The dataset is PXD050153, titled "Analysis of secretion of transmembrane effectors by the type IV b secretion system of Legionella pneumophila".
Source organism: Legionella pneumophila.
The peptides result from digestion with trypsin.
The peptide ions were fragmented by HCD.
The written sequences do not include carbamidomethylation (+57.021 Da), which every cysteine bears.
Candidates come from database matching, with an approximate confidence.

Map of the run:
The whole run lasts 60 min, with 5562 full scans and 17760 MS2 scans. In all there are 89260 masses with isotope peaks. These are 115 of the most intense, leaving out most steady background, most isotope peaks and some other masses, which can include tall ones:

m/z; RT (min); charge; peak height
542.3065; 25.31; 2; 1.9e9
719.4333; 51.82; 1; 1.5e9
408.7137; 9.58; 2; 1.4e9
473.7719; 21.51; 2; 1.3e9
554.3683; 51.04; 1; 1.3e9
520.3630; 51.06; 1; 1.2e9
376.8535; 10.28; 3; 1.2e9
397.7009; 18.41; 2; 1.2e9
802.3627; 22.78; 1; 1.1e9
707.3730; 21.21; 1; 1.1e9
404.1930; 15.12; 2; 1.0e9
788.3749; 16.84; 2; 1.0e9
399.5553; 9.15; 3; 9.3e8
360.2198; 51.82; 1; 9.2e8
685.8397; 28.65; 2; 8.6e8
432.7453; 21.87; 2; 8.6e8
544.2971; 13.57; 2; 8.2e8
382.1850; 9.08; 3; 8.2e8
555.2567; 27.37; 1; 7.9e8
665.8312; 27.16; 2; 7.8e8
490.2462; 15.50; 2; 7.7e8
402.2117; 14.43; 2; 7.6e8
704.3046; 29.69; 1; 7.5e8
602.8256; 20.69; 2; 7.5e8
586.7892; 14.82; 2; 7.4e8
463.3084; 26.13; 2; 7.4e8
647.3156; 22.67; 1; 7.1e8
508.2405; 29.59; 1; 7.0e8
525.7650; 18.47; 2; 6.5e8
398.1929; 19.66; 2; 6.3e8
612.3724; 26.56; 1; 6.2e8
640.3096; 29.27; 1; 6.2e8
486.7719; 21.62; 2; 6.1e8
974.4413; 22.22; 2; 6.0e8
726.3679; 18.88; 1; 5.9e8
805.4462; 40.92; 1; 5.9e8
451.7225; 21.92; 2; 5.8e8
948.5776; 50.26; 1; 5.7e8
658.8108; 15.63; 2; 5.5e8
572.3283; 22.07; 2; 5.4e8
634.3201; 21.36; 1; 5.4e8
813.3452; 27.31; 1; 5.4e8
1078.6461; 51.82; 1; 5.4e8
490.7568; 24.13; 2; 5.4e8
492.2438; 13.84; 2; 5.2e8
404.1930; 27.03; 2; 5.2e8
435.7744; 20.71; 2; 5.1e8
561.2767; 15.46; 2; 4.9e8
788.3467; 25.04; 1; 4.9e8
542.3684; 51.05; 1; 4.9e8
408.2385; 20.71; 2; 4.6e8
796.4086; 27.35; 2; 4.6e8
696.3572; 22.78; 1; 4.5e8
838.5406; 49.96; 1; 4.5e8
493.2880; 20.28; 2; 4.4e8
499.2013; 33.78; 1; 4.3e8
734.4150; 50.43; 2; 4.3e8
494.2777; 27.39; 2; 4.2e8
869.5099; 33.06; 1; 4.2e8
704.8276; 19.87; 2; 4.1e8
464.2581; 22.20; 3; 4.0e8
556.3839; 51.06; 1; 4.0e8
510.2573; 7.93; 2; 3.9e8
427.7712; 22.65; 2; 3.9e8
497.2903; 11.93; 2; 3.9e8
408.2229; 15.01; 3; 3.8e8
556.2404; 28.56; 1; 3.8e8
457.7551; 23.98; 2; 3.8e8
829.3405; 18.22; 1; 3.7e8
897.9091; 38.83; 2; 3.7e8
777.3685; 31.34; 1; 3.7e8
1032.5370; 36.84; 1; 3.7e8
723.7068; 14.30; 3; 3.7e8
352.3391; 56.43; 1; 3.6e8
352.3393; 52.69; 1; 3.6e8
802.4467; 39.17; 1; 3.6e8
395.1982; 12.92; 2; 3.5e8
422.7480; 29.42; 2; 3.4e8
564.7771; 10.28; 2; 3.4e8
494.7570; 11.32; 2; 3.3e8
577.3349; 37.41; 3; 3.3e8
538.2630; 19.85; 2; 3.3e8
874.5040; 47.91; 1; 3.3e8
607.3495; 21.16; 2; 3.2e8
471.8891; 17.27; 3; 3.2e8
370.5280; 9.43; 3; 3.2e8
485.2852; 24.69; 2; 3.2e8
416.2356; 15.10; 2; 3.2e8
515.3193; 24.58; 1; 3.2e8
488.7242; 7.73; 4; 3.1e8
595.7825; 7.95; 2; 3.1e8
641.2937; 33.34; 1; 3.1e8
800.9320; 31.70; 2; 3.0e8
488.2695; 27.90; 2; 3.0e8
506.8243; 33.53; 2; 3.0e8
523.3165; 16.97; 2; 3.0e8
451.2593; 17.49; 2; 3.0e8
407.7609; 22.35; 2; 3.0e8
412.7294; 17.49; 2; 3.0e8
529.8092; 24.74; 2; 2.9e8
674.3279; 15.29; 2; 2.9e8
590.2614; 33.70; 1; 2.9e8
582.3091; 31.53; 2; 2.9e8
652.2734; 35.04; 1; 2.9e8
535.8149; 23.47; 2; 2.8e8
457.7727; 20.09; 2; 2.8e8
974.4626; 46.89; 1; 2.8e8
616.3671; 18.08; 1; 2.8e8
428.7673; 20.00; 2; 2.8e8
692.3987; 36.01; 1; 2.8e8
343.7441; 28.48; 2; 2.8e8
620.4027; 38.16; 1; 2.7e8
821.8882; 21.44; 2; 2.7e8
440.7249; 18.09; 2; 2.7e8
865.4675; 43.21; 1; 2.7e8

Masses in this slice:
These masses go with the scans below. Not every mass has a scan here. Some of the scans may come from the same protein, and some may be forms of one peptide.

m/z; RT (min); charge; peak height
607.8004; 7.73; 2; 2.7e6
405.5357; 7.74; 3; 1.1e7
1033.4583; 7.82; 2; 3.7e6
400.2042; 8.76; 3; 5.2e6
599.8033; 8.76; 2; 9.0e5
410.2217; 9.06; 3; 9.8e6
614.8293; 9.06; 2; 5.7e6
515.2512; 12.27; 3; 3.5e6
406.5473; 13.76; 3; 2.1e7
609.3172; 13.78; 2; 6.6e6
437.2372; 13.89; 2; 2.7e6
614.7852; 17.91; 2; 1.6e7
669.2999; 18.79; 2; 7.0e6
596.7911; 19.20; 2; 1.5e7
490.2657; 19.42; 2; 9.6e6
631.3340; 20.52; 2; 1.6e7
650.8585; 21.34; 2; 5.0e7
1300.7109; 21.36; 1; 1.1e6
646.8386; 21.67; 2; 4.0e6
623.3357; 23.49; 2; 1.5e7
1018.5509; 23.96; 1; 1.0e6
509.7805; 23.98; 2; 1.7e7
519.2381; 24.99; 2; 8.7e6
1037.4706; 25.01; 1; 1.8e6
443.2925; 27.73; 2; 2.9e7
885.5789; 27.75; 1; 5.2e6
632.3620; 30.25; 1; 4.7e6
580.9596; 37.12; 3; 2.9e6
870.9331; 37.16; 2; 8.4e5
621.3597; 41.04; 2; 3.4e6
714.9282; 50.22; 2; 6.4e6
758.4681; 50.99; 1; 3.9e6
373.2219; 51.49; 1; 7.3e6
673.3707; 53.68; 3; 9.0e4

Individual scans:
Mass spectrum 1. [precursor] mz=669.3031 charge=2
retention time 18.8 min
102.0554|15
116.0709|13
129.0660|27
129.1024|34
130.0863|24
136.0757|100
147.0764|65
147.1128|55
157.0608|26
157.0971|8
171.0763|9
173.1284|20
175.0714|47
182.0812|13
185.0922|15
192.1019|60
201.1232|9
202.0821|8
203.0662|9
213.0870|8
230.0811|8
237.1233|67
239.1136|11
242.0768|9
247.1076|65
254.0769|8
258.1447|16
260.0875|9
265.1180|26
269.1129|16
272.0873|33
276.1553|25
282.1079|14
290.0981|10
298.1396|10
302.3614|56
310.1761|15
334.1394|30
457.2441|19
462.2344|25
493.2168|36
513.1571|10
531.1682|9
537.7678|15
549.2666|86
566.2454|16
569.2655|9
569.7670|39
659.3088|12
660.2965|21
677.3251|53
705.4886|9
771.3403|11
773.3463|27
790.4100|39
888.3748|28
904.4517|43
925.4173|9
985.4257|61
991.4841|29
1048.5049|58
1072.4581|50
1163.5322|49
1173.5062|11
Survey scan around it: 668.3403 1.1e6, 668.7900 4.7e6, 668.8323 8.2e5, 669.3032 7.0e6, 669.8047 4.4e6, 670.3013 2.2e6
Candidate: SSDGSNIQSWEK (tentative, 50%) or SSDGSNLQSWEK (tentative, 50%)
What each peak is under the best match: 549.2666 is y4; 147.0764 is a2; 1048.5049 is y9; 147.1128 is y1; 677.3251 is y5; 1163.5322 is y10; 175.0714 is b2; 904.4517 is y7; 790.4100 is y6; 129.1024 is y1-H2O; 272.0873 is b3-H2O; 991.4841 is y8; 157.0608 is b2-H2O; 462.2344 is y3; 276.1553 is y2; 130.0863 is y1-NH3; 660.2965 is precursor-H2O++; 258.1447 is y2-H2O; 102.0554 is Imm-E; 659.3088 is y5-H2O; 290.0981 is b3; 531.1682 is b6-NH3; 260.0875 is int(SDG); 242.0768 is int(SDG-H2O); 203.0662 is int(SD); 202.0821 is int(SN)

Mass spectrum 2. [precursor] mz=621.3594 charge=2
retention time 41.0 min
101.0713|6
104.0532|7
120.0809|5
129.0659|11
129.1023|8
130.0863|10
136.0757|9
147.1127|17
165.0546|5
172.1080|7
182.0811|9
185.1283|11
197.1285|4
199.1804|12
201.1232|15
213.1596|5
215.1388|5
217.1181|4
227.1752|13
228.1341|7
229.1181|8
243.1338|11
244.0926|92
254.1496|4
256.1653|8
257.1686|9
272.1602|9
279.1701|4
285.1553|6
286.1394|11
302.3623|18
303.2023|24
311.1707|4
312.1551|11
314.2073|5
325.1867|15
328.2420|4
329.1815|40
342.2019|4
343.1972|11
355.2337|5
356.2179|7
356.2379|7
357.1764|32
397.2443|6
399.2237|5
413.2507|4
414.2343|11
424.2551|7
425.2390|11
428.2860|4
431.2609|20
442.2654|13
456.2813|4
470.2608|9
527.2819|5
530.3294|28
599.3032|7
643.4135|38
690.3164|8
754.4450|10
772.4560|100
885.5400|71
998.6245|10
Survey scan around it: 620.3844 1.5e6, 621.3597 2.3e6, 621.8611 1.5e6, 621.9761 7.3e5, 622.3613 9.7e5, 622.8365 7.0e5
Candidate: AGDLLEIVQGVK (confident, 99%)
What each peak is: 772.4560 is y7; 244.0926 is b3; 885.5400 is y8; 329.1815 is a4; 643.4135 is y6; 357.1764 is b4; 530.3294 is y5; 303.2023 is y3; 431.2609 is y4; 147.1127 is y1; 201.1232 is int(DL-CO); 227.1752 is int(LL); 442.2654 is a5; 199.1804 is int(LL-CO); 414.2343 is y4-NH3; 129.0659 is b2; 286.1394 is int(GDL); 243.1338 is int(LE); 130.0863 is y1-NH3; 754.4450 is y7-H2O; 998.6245 is y9; 470.2608 is b5; 129.1023 is y1-H2O; 229.1181 is int(DL); 356.2179 is int(LLE); 228.1341 is int(VQ); 599.3032 is b6; 285.1553 is int(VQG); 101.0713 is a2; 399.2237 is int(GDLL); 215.1388 is int(LE-CO); 213.1596 is int(IV); 413.2507 is y4-H2O; 342.2019 is int(DLL)

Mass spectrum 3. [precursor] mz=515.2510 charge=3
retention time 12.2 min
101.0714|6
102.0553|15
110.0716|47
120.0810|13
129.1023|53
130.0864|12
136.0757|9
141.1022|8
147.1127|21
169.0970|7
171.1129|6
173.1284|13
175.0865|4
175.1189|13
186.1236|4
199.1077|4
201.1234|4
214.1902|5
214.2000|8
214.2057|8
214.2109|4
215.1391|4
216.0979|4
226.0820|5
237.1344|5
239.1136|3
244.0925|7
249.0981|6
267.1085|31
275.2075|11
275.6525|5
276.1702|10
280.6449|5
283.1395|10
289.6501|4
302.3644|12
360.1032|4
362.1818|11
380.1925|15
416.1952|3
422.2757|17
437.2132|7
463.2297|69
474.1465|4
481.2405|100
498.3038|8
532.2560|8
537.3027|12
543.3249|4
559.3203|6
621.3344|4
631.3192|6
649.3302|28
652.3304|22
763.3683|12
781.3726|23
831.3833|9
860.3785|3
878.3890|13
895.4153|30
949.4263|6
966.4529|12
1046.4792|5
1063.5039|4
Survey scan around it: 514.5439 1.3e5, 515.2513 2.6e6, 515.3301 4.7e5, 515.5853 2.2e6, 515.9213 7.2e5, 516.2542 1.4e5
Candidate: HELTPANEDDFKK (confident, 99%)
What each peak is: 481.2405 is b4; 463.2297 is b4-H2O; 129.1023 is y1-H2O; 110.0716 is Imm-H; 267.1085 is b2; 895.4153 is y7; 649.3302 is b6; 781.3726 is y6; 652.3304 is y5; 147.1127 is y1; 422.2757 is y3; 102.0553 is Imm-E; 380.1925 is b3; 120.0810 is Imm-F; 878.3890 is y7-NH3; 537.3027 is y4; 763.3683 is b7; 130.0864 is y1-NH3; 966.4529 is y8; 275.2075 is y2; 362.1818 is b3-H2O; 276.1702 is int(FK); 283.1395 is int(PAN); 532.2560 is y9++; 141.1022 is int(PA-CO); 169.0970 is int(PA); 244.0925 is int(NE); 631.3192 is b6-H2O; 949.4263 is y8-NH3; 249.0981 is b2-H2O; 171.1129 is int(TP-CO); 280.6449 is b5-H2O++; 1046.4792 is y9-NH3; 226.0820 is int(NE-H2O); 1063.5039 is y9; 216.0979 is int(NE-CO); 474.1465 is int(NEDD); 199.1077 is int(TP); 215.1391 is int(LT); 621.3344 is a6; 289.6501 is b5++; 360.1032 is int(EDD); 239.1136 is a2

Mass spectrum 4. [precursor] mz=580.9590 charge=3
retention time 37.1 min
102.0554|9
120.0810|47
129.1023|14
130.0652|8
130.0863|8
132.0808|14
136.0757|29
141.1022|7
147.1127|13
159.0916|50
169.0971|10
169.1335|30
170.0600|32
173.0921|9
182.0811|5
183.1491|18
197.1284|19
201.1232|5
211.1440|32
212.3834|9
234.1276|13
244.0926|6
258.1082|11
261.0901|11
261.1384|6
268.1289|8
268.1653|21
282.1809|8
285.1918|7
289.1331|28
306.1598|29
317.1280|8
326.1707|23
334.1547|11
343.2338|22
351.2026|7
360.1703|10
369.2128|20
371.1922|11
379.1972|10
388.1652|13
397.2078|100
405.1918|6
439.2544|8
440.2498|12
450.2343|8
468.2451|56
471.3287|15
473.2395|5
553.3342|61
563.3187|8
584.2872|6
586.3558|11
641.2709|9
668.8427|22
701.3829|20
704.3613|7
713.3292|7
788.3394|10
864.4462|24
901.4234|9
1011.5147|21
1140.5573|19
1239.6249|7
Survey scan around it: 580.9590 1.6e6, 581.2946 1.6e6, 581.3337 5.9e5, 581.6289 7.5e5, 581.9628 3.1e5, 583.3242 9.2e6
Candidate: WFAPVEFYDDKPVK (confident, 99%)
What each peak is: 397.2078 is int(APVE); 159.0916 is Imm-W; 120.0810 is Imm-F; 306.1598 is a2; 136.0757 is Imm-Y; 864.4462 is y7; 326.1707 is int(PVE); 668.8427 is y11++; 343.2338 is y3; 1011.5147 is y8; 268.1653 is int(APV); 701.3829 is y6; 1140.5573 is y9; 471.3287 is y4; 129.1023 is y1-H2O; 147.1127 is y1; 440.2498 is int(DKPV); 334.1547 is b2; 586.3558 is y5; 102.0554 is Imm-E; 130.0863 is y1-NH3; 704.3613 is y12++; 1239.6249 is y10; 405.1918 is b3; 473.2395 is int(PVEF)

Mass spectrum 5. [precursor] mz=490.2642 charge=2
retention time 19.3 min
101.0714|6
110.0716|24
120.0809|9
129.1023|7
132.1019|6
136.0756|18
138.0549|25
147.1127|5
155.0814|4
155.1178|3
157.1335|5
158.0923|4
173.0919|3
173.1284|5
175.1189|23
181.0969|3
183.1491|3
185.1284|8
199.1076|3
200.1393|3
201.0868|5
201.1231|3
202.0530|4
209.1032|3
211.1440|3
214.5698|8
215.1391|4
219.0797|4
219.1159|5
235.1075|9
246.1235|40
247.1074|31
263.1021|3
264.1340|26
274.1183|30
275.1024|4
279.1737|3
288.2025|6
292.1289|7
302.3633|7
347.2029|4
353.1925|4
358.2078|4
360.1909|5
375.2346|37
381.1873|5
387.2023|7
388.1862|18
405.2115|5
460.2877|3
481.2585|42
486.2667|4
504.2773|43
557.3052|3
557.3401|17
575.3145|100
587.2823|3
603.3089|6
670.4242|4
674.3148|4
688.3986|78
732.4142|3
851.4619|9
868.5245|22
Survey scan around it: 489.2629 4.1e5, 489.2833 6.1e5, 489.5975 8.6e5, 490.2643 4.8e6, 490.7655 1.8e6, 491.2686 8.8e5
Candidate: QYLAESIR (confident, 99%)
What each peak is: 575.3145 is y5; 688.3986 is y6; 504.2773 is y4; 481.2585 is precursor-H2O++; 375.2346 is y3; 274.1183 is b2-H2O; 264.1340 is a2; 175.1189 is y1; 388.1862 is b3-NH3; 136.0756 is Imm-Y; 851.4619 is y7; 185.1284 is int(LA); 387.2023 is b3-H2O; 292.1289 is b2; 101.0714 is a1; 288.2025 is y2; 173.1284 is int(SI-CO); 157.1335 is int(LA-CO); 201.0868 is int(AE); 405.2115 is b3; 158.0923 is y1-NH3; 674.3148 is b6-H2O; 275.1024 is b2-NH3; 358.2078 is y3-NH3; 486.2667 is y4-H2O; 557.3052 is y5-H2O; 201.1231 is int(SI); 173.0919 is int(AE-CO); 587.2823 is b5-H2O

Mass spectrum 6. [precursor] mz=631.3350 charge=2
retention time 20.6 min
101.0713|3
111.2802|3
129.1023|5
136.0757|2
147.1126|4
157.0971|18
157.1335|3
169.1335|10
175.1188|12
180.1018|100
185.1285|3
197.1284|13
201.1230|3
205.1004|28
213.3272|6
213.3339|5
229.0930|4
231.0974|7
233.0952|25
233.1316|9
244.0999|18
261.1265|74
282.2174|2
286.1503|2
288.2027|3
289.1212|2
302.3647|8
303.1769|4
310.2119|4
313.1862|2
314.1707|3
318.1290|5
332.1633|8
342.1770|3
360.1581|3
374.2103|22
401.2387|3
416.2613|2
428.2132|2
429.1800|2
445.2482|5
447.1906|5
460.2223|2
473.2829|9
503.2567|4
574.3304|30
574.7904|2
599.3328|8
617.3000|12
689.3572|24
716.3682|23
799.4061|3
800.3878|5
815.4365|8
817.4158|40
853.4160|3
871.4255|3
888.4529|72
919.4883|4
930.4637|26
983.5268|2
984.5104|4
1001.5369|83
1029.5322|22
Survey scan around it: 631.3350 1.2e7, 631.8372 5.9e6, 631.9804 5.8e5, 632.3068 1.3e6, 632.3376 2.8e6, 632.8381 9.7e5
Candidate: LM(+15.99)IAQDTGGAIR (confident, 99%)
What each peak is: 1001.5369 is y10; 261.1265 is b2; 888.4529 is y9; 817.4158 is y8; 574.3304 is y6; 689.3572 is y7; 374.2103 is b3; 197.1284 is b2-CH4SO; 175.1188 is y1; 233.1316 is a2; 473.2829 is y5; 599.3328 is precursor-CH4SO++; 332.1633 is int(M(+15.99)IA); 800.3878 is y8-NH3; 445.2482 is b4; 310.2119 is b3-CH4SO; 984.5104 is y10-NH3; 101.0713 is Imm-Q; 799.4061 is y8-H2O; 288.2027 is y2; 871.4255 is y9-NH3; 157.1335 is int(IA-CO); 185.1285 is int(IA); 574.7904 is y11++; 983.5268 is y10-H2O; 416.2613 is y4; 313.1862 is int(IAQ); 460.2223 is int(M(+15.99)IAQ); 428.2132 is int(IAQD)

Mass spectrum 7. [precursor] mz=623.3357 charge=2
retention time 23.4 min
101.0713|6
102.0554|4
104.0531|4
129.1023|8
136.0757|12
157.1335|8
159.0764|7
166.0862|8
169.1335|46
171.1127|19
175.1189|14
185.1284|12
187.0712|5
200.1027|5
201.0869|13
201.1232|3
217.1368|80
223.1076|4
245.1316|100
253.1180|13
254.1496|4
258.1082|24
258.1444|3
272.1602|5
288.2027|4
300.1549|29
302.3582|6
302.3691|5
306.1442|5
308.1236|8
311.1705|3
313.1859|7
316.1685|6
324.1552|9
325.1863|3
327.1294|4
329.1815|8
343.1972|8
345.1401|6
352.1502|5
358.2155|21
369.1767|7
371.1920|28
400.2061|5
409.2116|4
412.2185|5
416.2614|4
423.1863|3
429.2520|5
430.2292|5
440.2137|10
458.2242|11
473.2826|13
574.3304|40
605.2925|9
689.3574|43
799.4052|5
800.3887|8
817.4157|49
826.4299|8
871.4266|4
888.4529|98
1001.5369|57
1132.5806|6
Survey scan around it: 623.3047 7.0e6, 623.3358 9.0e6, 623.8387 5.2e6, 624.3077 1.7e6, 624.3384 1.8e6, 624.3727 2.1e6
Against scan 6, this peptide measures about 16.00 Da lighter. Recurring here: that scan's y2, y4, y5, y6, y7, y8, y9 and y10. Moved by the same mass: scan 6's b2 to 245.1316, b3 to 358.2155, b4 to 429.2520.
Candidate: LMIAQDTGGAIR (confident, 99%)
What each peak is: 245.1316 is b2; 888.4529 is y9; 217.1368 is a2; 1001.5369 is y10; 817.4157 is y8; 689.3574 is y7; 574.3304 is y6; 358.2155 is b3; 175.1189 is y1; 473.2826 is y5; 185.1284 is int(IA); 800.3887 is y8-NH3; 157.1335 is int(IA-CO); 159.0764 is int(TG); 313.1859 is int(IAQ); 345.1401 is int(QDT); 1132.5806 is y11; 101.0713 is Imm-Q; 316.1685 is int(MIA); 429.2520 is b4; 200.1027 is int(AQ); 400.2061 is y8-H2O++; 799.4052 is y8-H2O; 416.2614 is y4; 871.4266 is y9-NH3; 409.2116 is y8++; 288.2027 is y2; 104.0531 is Imm-M; 327.1294 is int(QDT-H2O)

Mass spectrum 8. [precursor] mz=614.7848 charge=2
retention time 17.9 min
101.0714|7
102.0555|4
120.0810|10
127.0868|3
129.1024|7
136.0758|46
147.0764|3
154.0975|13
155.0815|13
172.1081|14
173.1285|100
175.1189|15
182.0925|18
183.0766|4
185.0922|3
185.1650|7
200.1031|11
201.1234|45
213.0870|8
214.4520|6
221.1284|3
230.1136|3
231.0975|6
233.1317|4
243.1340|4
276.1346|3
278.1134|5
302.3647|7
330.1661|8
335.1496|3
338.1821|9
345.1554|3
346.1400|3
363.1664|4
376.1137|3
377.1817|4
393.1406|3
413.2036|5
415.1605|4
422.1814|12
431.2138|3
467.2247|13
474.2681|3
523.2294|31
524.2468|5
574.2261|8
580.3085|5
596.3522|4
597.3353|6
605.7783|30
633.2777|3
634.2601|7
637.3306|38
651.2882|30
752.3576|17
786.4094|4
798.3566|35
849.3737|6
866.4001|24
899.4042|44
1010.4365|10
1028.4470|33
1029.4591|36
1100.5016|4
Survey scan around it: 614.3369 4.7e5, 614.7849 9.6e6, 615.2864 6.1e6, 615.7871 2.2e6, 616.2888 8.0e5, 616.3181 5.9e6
Candidate: SLETFQTSCR (confident, 99%)
What each peak is: 173.1285 is a2; 201.1234 is b2; 899.4042 is y7; 1029.4591 is y8 M+1; 798.3566 is y6; 1028.4470 is y8; 523.2294 is y4; 605.7783 is precursor-H2O++; 651.2882 is y5; 175.1189 is y1; 422.1814 is y3; 120.0810 is Imm-F; 1010.4365 is y8-H2O; 213.0870 is int(ET-H2O); 330.1661 is b3; 101.0714 is Imm-Q; 634.2601 is y5-NH3; 231.0975 is int(ET); 413.2036 is b4-H2O; 102.0555 is Imm-E; 243.1340 is int(LE); 377.1817 is int(TFQ); 335.1496 is y2; 276.1346 is int(FQ); 431.2138 is b4; 230.1136 is int(QT); 633.2777 is y5-H2O

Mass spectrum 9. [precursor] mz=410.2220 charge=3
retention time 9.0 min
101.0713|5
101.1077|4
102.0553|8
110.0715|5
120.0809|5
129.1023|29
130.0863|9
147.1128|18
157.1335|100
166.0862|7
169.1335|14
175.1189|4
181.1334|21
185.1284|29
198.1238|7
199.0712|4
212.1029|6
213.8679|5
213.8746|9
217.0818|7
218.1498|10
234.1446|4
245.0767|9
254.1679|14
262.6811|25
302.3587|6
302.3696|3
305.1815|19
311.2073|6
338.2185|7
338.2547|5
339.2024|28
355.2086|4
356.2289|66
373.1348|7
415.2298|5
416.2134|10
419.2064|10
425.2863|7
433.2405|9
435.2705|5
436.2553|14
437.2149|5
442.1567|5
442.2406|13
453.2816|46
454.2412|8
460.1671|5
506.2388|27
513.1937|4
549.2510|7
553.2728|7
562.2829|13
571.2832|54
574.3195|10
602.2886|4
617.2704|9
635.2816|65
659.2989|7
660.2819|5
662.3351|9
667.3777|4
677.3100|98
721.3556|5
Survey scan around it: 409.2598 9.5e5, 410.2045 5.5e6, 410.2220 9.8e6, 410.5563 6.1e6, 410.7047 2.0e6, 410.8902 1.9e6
Candidate: KINPVDEQSAK (confident, 99%)
What each peak is: 677.3100 is y6; 356.2289 is b3; 453.2816 is b4; 129.1023 is y1-H2O; 339.2024 is b3-NH3; 305.1815 is y3; 147.1128 is y1; 436.2553 is b4-NH3; 562.2829 is y5; 218.1498 is y2; 416.2134 is y4-NH3; 130.0863 is y1-NH3; 433.2405 is y4; 102.0553 is Imm-E; 425.2863 is a4; 373.1348 is int(DEQ); 338.2185 is b3-H2O; 659.2989 is y6-H2O; 435.2705 is b4-H2O; 415.2298 is y4-H2O; 437.2149 is y8++; 101.0713 is Imm-Q; 660.2819 is y6-NH3; 460.1671 is int(DEQS); 101.1077 is a1; 667.3777 is b6

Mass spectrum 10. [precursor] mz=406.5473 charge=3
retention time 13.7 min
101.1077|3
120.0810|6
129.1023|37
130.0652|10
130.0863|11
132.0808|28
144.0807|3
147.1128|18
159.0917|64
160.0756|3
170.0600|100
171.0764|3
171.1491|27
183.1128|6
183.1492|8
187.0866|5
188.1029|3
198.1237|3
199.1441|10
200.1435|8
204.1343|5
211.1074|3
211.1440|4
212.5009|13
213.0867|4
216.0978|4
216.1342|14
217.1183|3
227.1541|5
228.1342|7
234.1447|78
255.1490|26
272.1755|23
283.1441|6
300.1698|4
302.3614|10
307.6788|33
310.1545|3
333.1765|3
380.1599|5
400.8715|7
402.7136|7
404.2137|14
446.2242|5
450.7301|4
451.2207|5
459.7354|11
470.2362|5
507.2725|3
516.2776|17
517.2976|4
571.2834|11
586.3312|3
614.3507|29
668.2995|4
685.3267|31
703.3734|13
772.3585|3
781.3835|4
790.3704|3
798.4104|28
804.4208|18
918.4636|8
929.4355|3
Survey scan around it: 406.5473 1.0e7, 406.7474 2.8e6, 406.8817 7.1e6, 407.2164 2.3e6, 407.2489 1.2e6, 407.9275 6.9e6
Candidate: WLNTTRPDSK (confident, 99%)
What each peak is: 234.1447 is y2; 159.0917 is Imm-W; 129.1023 is y1-H2O; 272.1755 is a2; 147.1128 is y1; 804.4208 is y7; 516.2776 is y9++; 216.1342 is y2-H2O; 703.3734 is y6; 459.7354 is y8++; 130.0863 is y1-NH3; 918.4636 is y8; 402.7136 is y7++; 400.8715 is precursor-NH3+++; 446.2242 is y4; 470.2362 is int(TRPD); 451.2207 is y8-NH3++; 300.1698 is b2; 450.7301 is y8-H2O++; 217.1183 is y2-NH3; 507.2725 is y9-H2O++; 101.1077 is Imm-K

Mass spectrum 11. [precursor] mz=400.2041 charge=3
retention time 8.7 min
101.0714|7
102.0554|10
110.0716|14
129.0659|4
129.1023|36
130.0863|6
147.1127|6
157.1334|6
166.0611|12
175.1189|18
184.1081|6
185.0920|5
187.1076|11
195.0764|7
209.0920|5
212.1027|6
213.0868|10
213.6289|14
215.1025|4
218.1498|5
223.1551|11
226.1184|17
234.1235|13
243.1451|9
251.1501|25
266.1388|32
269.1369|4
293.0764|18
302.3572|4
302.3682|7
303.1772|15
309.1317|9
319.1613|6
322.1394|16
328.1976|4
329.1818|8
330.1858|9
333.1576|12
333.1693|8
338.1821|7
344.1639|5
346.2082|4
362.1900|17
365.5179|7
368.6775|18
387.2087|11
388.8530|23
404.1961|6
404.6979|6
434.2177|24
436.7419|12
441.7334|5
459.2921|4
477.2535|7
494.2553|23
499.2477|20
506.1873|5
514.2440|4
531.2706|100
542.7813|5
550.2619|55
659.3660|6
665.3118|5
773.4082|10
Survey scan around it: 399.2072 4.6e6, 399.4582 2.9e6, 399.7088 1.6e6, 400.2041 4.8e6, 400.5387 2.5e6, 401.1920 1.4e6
Candidate: NPDVNKPMQR (confident, 99%)
What each peak is: 531.2706 is y4; 266.1388 is y4++; 434.2177 is y3; 494.2553 is y8++; 175.1189 is y1; 362.1900 is y9+++; 303.1772 is y2; 436.7419 is y7++; 387.2087 is y6++; 773.4082 is y6; 330.1858 is y5++; 101.0714 is Imm-Q; 195.0764 is b2-NH3; 659.3660 is y5; 184.1081 is a2; 212.1027 is b2; 542.7813 is y9++; 514.2440 is y4-NH3

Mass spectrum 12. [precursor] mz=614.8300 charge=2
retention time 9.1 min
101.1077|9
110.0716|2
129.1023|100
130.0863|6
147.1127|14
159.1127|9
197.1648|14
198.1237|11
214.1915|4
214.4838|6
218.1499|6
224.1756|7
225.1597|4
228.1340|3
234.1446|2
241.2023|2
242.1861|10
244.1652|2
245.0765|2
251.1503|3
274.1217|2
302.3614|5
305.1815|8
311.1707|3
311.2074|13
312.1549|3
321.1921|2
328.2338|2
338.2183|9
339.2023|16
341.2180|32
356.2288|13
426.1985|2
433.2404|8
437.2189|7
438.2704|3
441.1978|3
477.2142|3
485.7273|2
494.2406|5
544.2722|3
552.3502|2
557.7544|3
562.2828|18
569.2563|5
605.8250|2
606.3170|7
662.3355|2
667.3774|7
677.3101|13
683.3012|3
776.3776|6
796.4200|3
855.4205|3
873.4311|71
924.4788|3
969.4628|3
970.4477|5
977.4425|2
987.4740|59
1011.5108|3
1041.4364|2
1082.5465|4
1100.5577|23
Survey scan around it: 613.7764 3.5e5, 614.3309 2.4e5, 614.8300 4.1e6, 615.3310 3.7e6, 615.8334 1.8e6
Same neutral mass as scan 9, in a different charge state and at about the same time. The peaks in common include scan 9's b6, y1, y2, y3, y4, y5, y6 and y8++.
Candidate: KINPVDEQSAK (confident, 99%)
What each peak is: 129.1023 is y1-H2O; 873.4311 is y8; 987.4740 is y9; 1100.5577 is y10; 562.2828 is y5; 339.2023 is b3-NH3; 147.1127 is y1; 677.3101 is y6; 356.2288 is b3; 242.1861 is b2; 101.1077 is a1; 338.2183 is b3-H2O; 305.1815 is y3; 433.2404 is y4; 667.3774 is b6; 224.1756 is b2-H2O; 606.3170 is precursor-NH3++; 437.2189 is y8++; 130.0863 is y1-NH3; 218.1499 is y2; 776.3776 is y7; 970.4477 is y9-NH3; 494.2406 is y9++; 569.2563 is int(PVDEQ); 1082.5465 is b10; 214.1915 is a2; 225.1597 is b2-NH3; 924.4788 is b8; 228.1340 is int(IN); 969.4628 is y9-H2O; 544.2722 is y5-H2O; 312.1549 is int(PVD); 1011.5108 is b9; 311.1707 is int(NPV); 855.4205 is y8-H2O; 796.4200 is b7; 441.1978 is int(PVDE); 605.8250 is precursor-H2O++; 552.3502 is b5; 328.2338 is a3; 245.0765 is int(DE); 485.7273 is y9-NH3++; 426.1985 is int(NPVD)

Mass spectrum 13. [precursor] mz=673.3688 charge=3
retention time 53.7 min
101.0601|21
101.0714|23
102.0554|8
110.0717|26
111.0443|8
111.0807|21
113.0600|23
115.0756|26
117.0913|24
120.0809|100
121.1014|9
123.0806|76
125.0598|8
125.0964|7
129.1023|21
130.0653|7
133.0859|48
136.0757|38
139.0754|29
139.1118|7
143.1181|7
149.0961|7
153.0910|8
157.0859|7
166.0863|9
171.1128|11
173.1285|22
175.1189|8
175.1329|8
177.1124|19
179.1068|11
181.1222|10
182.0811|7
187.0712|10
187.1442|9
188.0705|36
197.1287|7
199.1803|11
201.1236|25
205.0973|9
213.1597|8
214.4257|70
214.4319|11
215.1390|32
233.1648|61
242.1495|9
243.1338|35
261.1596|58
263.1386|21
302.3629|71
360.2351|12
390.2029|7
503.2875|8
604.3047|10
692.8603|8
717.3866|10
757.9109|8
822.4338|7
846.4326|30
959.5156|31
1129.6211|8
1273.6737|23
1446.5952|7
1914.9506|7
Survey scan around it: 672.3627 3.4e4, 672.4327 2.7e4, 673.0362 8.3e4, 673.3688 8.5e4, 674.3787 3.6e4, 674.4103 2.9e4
Candidate: LFLEIQGSGIIELEDGKR at M+1 (confident, 99%)
What each peak is: 120.0809 is Imm-F; 233.1648 is a2; 261.1596 is b2; 959.5156 is y8; 846.4326 is y7; 101.0714 is Imm-Q; 1273.6737 is y12; 360.2351 is y3; 717.3866 is y6; 604.3047 is y5; 757.9109 is y14++; 175.1189 is y1; 102.0554 is Imm-E; 503.2875 is b4; 692.8603 is y13-NH3++; 1129.6211 is y10; 390.2029 is int(FLE); 822.4338 is y15++

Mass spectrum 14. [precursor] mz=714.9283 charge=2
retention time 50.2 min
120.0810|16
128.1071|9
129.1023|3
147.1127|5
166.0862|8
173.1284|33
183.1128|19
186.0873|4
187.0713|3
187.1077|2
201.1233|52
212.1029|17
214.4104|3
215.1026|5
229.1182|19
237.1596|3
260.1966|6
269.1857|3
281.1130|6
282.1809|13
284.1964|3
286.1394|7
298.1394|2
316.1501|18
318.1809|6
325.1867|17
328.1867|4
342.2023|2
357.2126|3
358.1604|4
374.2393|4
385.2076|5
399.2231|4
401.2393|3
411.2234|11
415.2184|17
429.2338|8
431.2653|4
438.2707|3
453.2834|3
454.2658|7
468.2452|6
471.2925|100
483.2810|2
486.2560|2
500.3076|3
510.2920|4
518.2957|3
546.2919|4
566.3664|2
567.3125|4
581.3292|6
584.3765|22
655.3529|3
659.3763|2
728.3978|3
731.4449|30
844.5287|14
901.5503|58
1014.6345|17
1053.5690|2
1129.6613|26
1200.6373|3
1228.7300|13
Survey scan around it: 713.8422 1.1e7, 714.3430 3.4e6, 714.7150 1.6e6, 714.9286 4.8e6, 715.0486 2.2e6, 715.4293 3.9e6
Candidate: VTVDLGLFLPNLK (confident, 99%)
What each peak is: 471.2925 is y4; 901.5503 is y8; 201.1233 is b2; 173.1284 is a2; 731.4449 is y6; 1129.6613 is y10; 584.3765 is y5; 183.1128 is b2-H2O; 229.1182 is int(DL); 316.1501 is int(TVD); 1014.6345 is y9; 325.1867 is int(LPN); 212.1029 is int(PN); 415.2184 is b4; 120.0810 is Imm-F; 844.5287 is y7; 282.1809 is b3-H2O; 1228.7300 is y11; 429.2338 is int(TVDL); 454.2658 is y4-NH3; 286.1394 is int(DLG); 318.1809 is int(GLF); 260.1966 is y2; 215.1026 is int(VD); 385.2076 is int(VDLG); 147.1127 is y1; 510.2920 is b5-H2O; 374.2393 is y3; 328.1867 is int(VDL); 399.2231 is int(DLGL); 431.2653 is int(LGLF); 567.3125 is b6-H2O; 453.2834 is y4-H2O; 129.1023 is y1-H2O; 438.2707 is int(LPNL); 284.1964 is int(LGL); 357.2126 is y3-NH3; 187.1077 is int(VD-CO); 298.1394 is int(TVD-H2O)

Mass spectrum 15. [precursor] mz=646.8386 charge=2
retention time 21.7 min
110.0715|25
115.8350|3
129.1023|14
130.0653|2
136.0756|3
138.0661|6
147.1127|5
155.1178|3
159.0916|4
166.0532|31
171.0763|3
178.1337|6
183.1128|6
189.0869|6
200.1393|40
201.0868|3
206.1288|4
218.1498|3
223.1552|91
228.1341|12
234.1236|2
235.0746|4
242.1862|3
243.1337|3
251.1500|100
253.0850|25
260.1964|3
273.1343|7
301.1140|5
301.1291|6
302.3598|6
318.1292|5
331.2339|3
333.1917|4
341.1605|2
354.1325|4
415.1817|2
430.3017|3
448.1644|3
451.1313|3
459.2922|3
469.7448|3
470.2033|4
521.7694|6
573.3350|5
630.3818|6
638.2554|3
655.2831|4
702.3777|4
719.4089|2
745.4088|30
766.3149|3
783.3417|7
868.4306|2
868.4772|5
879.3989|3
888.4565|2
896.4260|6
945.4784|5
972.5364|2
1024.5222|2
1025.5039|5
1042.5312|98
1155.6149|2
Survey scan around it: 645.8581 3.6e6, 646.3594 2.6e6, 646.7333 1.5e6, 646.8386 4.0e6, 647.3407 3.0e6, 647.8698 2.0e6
Candidate: HLPGWENAQLK (confident, 99%)
What each peak is: 251.1500 is b2; 1042.5312 is y9; 223.1552 is a2; 110.0715 is Imm-H; 129.1023 is y1-H2O; 521.7694 is y9++; 147.1127 is y1; 573.3350 is y5; 1025.5039 is y9-NH3; 945.4784 is y8; 655.2831 is int(PGWENA); 702.3777 is y6; 470.2033 is int(PGWE); 159.0916 is Imm-W; 242.1862 is y2-H2O; 260.1964 is y2; 459.2922 is y4; 1155.6149 is y10; 1024.5222 is y9-H2O; 888.4565 is y7; 341.1605 is int(PGW)

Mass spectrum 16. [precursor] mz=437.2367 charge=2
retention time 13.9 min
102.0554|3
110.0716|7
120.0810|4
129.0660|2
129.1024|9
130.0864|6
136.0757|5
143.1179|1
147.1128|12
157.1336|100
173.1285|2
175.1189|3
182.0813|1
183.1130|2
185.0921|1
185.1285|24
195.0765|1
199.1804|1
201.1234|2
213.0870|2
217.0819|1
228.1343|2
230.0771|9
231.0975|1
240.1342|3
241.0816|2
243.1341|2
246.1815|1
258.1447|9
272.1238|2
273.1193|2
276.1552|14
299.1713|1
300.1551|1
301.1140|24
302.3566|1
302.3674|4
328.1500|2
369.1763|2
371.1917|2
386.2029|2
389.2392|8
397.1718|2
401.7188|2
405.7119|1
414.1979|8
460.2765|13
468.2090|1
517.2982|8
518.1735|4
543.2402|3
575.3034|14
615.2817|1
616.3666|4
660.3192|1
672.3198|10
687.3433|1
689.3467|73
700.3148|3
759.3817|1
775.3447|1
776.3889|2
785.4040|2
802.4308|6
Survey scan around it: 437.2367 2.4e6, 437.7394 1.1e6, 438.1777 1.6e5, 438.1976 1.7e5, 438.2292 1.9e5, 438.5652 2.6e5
Candidate: ALNDAIEK (confident, 99%)
What each peak is: 157.1336 is a2; 689.3467 is y6; 185.1285 is b2; 301.1140 is int(NDA); 276.1552 is y2; 575.3034 is y5; 460.2765 is y4; 147.1128 is y1; 672.3198 is y6-NH3; 258.1447 is y2-H2O; 230.0771 is int(ND); 129.1024 is y1-H2O; 414.1979 is b4; 389.2392 is y3; 130.0864 is y1-NH3; 802.4308 is y7; 102.0554 is Imm-E; 397.1718 is b4-NH3; 228.1343 is int(LN); 785.4040 is y7-NH3; 401.7188 is y7++; 386.2029 is a4; 243.1341 is int(IE); 299.1713 is b3; 300.1551 is int(DAI); 468.2090 is b5-NH3

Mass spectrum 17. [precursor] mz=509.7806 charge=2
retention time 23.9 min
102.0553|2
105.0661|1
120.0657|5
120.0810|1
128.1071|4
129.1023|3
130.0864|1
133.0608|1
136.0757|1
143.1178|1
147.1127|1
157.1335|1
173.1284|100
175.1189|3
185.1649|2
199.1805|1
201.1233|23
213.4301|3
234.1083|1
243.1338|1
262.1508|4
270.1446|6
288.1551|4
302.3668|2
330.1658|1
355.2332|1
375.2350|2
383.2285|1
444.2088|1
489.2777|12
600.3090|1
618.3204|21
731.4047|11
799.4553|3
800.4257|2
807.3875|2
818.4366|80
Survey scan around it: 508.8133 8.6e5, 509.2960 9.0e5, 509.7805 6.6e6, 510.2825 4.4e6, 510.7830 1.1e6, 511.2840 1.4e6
Candidate: SISLENISR (confident, 99%)
What each peak is: 173.1284 is a2; 818.4366 is y7; 201.1233 is b2; 618.3204 is y5; 489.2777 is y4; 731.4047 is y6; 270.1446 is b3-H2O; 288.1551 is b3; 262.1508 is y2; 175.1189 is y1; 800.4257 is y7-H2O; 102.0553 is Imm-E; 375.2350 is y3; 600.3090 is y5-H2O; 243.1338 is int(LE); 383.2285 is b4-H2O; 444.2088 is int(SLEN); 330.1658 is int(SLE)

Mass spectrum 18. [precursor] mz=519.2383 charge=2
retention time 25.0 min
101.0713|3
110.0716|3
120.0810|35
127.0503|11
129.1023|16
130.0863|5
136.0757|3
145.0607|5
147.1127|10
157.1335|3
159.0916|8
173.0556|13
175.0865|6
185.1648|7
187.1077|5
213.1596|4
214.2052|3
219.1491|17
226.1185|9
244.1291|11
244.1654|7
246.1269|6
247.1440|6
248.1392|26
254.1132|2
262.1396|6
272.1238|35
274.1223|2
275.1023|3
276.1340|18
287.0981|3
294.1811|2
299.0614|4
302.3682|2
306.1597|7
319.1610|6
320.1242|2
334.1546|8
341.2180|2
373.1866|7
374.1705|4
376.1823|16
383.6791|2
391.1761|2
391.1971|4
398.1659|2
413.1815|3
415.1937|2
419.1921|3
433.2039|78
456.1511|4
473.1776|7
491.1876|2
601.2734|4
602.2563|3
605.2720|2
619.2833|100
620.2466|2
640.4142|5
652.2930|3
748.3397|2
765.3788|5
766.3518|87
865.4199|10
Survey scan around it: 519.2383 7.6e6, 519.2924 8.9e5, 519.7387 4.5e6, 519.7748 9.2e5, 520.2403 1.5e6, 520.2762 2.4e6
Candidate: GDVFWGGGDK (confident, 99%)
What each peak is: 619.2833 is y6; 766.3518 is y7; 433.2039 is y5; 272.1238 is b3; 120.0810 is Imm-F; 219.1491 is int(VF-CO); 376.1823 is y4; 129.1023 is y1-H2O; 173.0556 is b2; 244.1291 is a3; 865.4199 is y8; 147.1127 is y1; 159.0916 is Imm-W; 334.1546 is int(FW); 306.1597 is int(FW-CO); 319.1610 is y3; 247.1440 is int(VF); 262.1396 is y2; 145.0607 is a2; 130.0863 is y1-NH3; 601.2734 is y6-H2O; 391.1971 is a4; 602.2563 is y6-NH3; 419.1921 is b4; 287.0981 is int(GGGD); 415.1937 is y5-H2O; 391.1761 is int(FWG); 748.3397 is y7-H2O; 605.2720 is b5; 254.1132 is b3-H2O; 383.6791 is y7++

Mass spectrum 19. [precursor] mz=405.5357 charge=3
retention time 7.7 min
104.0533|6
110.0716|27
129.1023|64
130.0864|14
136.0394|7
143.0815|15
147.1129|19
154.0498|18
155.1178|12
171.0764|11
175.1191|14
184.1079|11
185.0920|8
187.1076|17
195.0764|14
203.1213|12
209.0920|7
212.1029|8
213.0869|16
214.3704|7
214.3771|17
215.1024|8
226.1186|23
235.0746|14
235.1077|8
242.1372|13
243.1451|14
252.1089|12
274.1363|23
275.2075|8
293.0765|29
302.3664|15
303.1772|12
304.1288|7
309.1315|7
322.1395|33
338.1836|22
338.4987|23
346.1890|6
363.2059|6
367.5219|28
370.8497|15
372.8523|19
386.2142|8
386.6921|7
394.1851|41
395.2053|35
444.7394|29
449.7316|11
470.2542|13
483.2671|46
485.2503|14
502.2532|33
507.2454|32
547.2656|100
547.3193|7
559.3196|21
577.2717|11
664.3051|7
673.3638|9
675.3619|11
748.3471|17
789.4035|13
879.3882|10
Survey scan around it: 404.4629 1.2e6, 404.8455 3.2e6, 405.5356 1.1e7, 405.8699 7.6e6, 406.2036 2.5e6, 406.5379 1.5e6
Compared with scan 11, the neutral mass is about 15.99 Da heavier. The peaks in common include that scan's b2, y1 and y2. Moved by the same mass, divided by the ion's charge: that scan's y4 to 547.2656, y4++ to 274.1363, y5 to 675.3619, y5++ to 338.1836, y6 to 789.4035.
Candidate: NPDVNKPM(+15.99)QR (confident, 99%)
What each peak is: 547.2656 is y4; 483.2671 is y4-CH4SO; 395.2053 is y6++; 502.2532 is y8++; 444.7394 is y7++; 367.5219 is y9+++; 274.1363 is y4++; 338.1836 is y5++; 195.0764 is b2-NH3; 175.1191 is y1; 470.2542 is y8-CH4SO++; 789.4035 is y6; 242.1372 is y4-CH4SO++; 303.1772 is y2; 184.1079 is a2; 675.3619 is y5; 386.2142 is y3-CH4SO; 212.1029 is b2; 386.6921 is y6-NH3++; 104.0533 is Imm-M; 363.2059 is y6-CH4SO++

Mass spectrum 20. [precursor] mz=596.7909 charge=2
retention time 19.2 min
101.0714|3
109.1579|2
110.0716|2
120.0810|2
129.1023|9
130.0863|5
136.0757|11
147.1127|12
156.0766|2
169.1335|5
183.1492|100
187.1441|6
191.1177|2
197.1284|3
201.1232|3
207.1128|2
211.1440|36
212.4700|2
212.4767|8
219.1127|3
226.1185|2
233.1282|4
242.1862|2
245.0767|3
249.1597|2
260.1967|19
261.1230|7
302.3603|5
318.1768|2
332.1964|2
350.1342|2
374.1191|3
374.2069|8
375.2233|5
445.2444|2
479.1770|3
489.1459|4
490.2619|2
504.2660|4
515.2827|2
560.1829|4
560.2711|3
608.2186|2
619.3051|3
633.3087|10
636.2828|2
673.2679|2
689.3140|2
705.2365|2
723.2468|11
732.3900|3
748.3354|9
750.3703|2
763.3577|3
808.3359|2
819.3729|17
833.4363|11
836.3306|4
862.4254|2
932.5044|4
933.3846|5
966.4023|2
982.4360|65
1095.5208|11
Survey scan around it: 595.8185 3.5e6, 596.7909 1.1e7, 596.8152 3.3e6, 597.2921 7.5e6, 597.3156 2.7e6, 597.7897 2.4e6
Candidate: PIYADEEDIK (confident, 99%)
What each peak is: 183.1492 is a2; 982.4360 is y8; 211.1440 is b2; 260.1967 is y2; 819.3729 is y7; 147.1127 is y1; 1095.5208 is y9; 136.0757 is Imm-Y; 633.3087 is y5; 748.3354 is y6; 129.1023 is y1-H2O; 374.2069 is b3; 933.3846 is b8; 130.0863 is y1-NH3; 375.2233 is y3; 489.1459 is int(DEED); 504.2660 is y4; 374.1191 is int(DEE); 245.0767 is int(DE); 560.2711 is b5; 479.1770 is int(YADE); 350.1342 is int(YAD); 242.1862 is y2-H2O; 445.2444 is b4; 689.3140 is b6

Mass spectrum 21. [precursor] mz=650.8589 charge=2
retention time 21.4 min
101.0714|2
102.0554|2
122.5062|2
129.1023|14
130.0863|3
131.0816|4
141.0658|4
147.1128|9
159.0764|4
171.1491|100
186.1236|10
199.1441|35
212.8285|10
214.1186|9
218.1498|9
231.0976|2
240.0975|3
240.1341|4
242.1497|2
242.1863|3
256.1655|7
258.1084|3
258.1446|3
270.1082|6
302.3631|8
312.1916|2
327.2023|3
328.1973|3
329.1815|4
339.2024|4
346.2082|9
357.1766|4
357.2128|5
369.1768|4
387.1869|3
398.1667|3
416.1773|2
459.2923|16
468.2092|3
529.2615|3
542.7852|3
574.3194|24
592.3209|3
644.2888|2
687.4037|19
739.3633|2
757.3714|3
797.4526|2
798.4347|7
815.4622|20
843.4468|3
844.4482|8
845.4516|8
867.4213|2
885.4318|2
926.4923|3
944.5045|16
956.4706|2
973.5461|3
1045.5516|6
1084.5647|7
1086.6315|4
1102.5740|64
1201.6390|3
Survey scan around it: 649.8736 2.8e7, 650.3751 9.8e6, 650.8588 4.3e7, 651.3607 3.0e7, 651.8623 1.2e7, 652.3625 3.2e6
Candidate: VVGTEQIDLQAK (confident, 99%)
What each peak is: 171.1491 is a2; 1102.5740 is y10; 199.1441 is b2; 574.3194 is y5; 815.4622 is y7; 687.4037 is y6; 459.2923 is y4; 944.5045 is y8; 129.1023 is y1-H2O; 346.2082 is y3; 218.1498 is y2; 147.1128 is y1; 798.4347 is y7-NH3; 256.1655 is b3; 1084.5647 is y10-H2O; 1045.5516 is y9; 357.2128 is b4; 141.0658 is int(GT-H2O); 240.1341 is int(VGT-H2O); 159.0764 is int(GT); 329.1815 is y3-NH3; 131.0816 is int(GT-CO); 339.2024 is b4-H2O; 357.1766 is int(QID); 130.0863 is y1-NH3; 258.1446 is int(VGT); 542.7852 is y10-H2O++; 592.3209 is y11-H2O++; 258.1084 is int(EQ); 926.4923 is y8-H2O; 240.0975 is int(EQ-H2O); 1201.6390 is y11; 328.1973 is y3-H2O; 387.1869 is int(VGTE); 416.1773 is int(GTEQ); 797.4526 is y7-H2O; 231.0976 is int(TE); 242.1497 is int(QI); 101.0714 is Imm-Q; 102.0554 is Imm-E

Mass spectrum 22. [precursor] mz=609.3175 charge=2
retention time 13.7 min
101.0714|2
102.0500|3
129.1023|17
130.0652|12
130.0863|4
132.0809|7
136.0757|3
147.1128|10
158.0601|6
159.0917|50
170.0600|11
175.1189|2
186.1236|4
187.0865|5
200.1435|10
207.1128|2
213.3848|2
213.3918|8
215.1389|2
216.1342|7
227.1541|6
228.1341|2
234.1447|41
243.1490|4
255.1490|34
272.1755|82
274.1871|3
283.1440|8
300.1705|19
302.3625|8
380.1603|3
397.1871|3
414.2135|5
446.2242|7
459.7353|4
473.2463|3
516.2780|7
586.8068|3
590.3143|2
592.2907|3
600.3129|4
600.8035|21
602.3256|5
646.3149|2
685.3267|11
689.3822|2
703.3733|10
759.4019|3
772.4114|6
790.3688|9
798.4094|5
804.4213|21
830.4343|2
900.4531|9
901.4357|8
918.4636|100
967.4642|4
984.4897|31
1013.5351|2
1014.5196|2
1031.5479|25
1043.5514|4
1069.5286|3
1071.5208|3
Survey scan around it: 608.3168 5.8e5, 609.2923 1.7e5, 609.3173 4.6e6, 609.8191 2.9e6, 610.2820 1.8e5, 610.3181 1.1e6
Same neutral mass as scan 10, in a different charge state and at about the same time. Recurring here: scan 10's y1, y2, y4, y6, y7, y8, y8++ and y9++.
Candidate: WLNTTRPDSK (confident, 99%)
What each peak is: 918.4636 is y8; 272.1755 is a2; 159.0917 is Imm-W; 234.1447 is y2; 984.4897 is b8; 1031.5479 is y9; 804.4213 is y7; 600.8035 is precursor-NH3++; 300.1705 is b2; 129.1023 is y1-H2O; 703.3733 is y6; 147.1128 is y1; 900.4531 is y8-H2O; 901.4357 is y8-NH3; 446.2242 is y4; 216.1342 is y2-H2O; 516.2780 is y9++; 772.4114 is b6; 602.3256 is y5; 414.2135 is b3; 130.0863 is y1-NH3; 459.7353 is y8++; 967.4642 is b8-NH3; 600.3129 is precursor-H2O++; 397.1871 is b3-NH3; 473.2463 is int(NTTR); 1071.5208 is b9; 1013.5351 is y9-H2O; 1014.5196 is y9-NH3; 228.1341 is int(LN)

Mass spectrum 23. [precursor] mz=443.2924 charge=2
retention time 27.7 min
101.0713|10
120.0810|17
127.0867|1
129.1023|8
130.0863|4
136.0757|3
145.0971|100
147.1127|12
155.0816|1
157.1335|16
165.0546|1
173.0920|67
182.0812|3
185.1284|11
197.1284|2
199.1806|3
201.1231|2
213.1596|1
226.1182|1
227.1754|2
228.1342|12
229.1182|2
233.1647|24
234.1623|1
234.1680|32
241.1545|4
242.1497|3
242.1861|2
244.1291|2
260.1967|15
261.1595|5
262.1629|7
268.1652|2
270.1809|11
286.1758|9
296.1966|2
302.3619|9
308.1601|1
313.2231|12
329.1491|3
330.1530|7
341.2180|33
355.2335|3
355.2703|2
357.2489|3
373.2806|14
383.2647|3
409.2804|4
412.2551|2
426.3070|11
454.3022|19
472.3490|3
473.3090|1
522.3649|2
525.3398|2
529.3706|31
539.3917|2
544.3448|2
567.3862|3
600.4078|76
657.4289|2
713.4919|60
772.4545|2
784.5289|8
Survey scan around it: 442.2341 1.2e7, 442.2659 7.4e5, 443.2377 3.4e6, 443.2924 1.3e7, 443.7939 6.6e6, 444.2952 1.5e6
Candidate: TAIAGVLIK (confident, 99%)
What each peak is: 145.0971 is a2; 600.4078 is y6; 173.0920 is b2; 713.4919 is y7; 341.2180 is int(IAGV); 529.3706 is y5; 157.1335 is int(AI-CO); 260.1967 is y2; 373.2806 is y3; 228.1342 is int(AGV); 147.1127 is y1; 270.1809 is int(GVL); 185.1284 is int(AI); 286.1758 is b3; 129.1023 is y1-H2O; 784.5289 is y8; 130.0863 is y1-NH3; 199.1806 is int(LI-CO); 242.1497 is int(IAG); 383.2647 is int(GVLI); 472.3490 is y4; 357.2489 is y7++; 242.1861 is y2-H2O; 355.2703 is y3-H2O; 227.1754 is int(LI); 268.1652 is b3-H2O; 155.0816 is b2-H2O; 213.1596 is int(VL)

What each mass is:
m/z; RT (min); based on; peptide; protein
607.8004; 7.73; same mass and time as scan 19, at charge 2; NPDVNKPM(+15.99)QR; Membrane-bound lytic murein transglycosylase A (A0AAP3HEN0)
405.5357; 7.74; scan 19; NPDVNKPM(+15.99)QR; Membrane-bound lytic murein transglycosylase A (A0AAP3HEN0)
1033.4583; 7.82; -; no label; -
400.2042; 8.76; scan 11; NPDVNKPMQR; Membrane-bound lytic murein transglycosylase A (A0AAP3HEN0)
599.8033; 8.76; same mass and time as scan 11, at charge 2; NPDVNKPMQR; Membrane-bound lytic murein transglycosylase A (A0AAP3HEN0)
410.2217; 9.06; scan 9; KINPVDEQSAK; Membrane-bound lytic murein transglycosylase A (A0AAP3HEN0)
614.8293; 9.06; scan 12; KINPVDEQSAK; Membrane-bound lytic murein transglycosylase A (A0AAP3HEN0)
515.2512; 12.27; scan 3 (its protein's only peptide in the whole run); HELTPANEDDFKK; traN (rests on one peptide)
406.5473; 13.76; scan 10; WLNTTRPDSK; Membrane-bound lytic murein transglycosylase A (A0AAP3HEN0)
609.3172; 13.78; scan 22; WLNTTRPDSK; Membrane-bound lytic murein transglycosylase A (A0AAP3HEN0)
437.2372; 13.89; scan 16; ALNDAIEK; icmQ
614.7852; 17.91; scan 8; SLETFQTSCR; Membrane-bound lytic murein transglycosylase A (A0AAP3HEN0)
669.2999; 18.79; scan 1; SSDGSNIQSWEK (I or L uncertain); icmQ
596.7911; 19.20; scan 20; PIYADEEDIK; icmQ
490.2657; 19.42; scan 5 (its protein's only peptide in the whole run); QYLAESIR; ubiE (rests on one peptide)
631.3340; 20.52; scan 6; LM(+15.99)IAQDTGGAIR; Membrane-bound lytic murein transglycosylase A (A0AAP3HEN0)
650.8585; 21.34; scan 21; VVGTEQIDLQAK; Membrane-bound lytic murein transglycosylase A (A0AAP3HEN0)
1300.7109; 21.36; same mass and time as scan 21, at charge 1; VVGTEQIDLQAK; Membrane-bound lytic murein transglycosylase A (A0AAP3HEN0)
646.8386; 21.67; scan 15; HLPGWENAQLK; Membrane-bound lytic murein transglycosylase A (A0AAP3HEN0)
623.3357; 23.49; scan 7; LMIAQDTGGAIR; Membrane-bound lytic murein transglycosylase A (A0AAP3HEN0)
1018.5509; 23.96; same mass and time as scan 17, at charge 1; SISLENISR; icmQ
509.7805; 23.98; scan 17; SISLENISR; icmQ
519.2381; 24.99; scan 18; GDVFWGGGDK; Membrane-bound lytic murein transglycosylase A (A0AAP3HEN0)
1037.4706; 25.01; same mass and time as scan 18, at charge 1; GDVFWGGGDK; Membrane-bound lytic murein transglycosylase A (A0AAP3HEN0)
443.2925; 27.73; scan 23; TAIAGVLIK; Membrane-bound lytic murein transglycosylase A (A0AAP3HEN0)
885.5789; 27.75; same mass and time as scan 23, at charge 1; TAIAGVLIK; Membrane-bound lytic murein transglycosylase A (A0AAP3HEN0)
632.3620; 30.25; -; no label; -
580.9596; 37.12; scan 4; WFAPVEFYDDKPVK; Membrane-bound lytic murein transglycosylase A (A0AAP3HEN0)
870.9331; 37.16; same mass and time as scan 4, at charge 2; WFAPVEFYDDKPVK; Membrane-bound lytic murein transglycosylase A (A0AAP3HEN0)
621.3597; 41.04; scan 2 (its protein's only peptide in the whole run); AGDLLEIVQGVK; Efflux RND transporter periplasmic adaptor subunit (A0AAN5T1Q6) (rests on one peptide)
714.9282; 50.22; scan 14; VTVDLGLFLPNLK; Membrane-bound lytic murein transglycosylase A (A0AAP3HEN0)
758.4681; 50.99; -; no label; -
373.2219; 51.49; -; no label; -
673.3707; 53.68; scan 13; LFLEIQGSGIIELEDGKR at M+1; Membrane-bound lytic murein transglycosylase A (A0AAP3HEN0)

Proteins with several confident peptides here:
- Scans 1, 16, 17 and 20: 4 peptides of Dot/Icm secretion system protein IcmQ (icmQ, A0A2S6F5U3). These scans cover residues 24-31, 91-102, 115-124 and 172-180 of its 199 residues.
- Scans 4, 6, 7, 8, 9, 10, 11, 12, 13, 14, 15, 18, 19, 21, 22 and 23: 12 peptides of Membrane-bound lytic murein transglycosylase A (O6C86_12375, A0AAP3HEN0). These scans cover residues 39-49, 51-60, 70-81, 92-102, 108-121, 154-166, 210-227, 241-249, 323-354 and 359-368 of its 398 residues.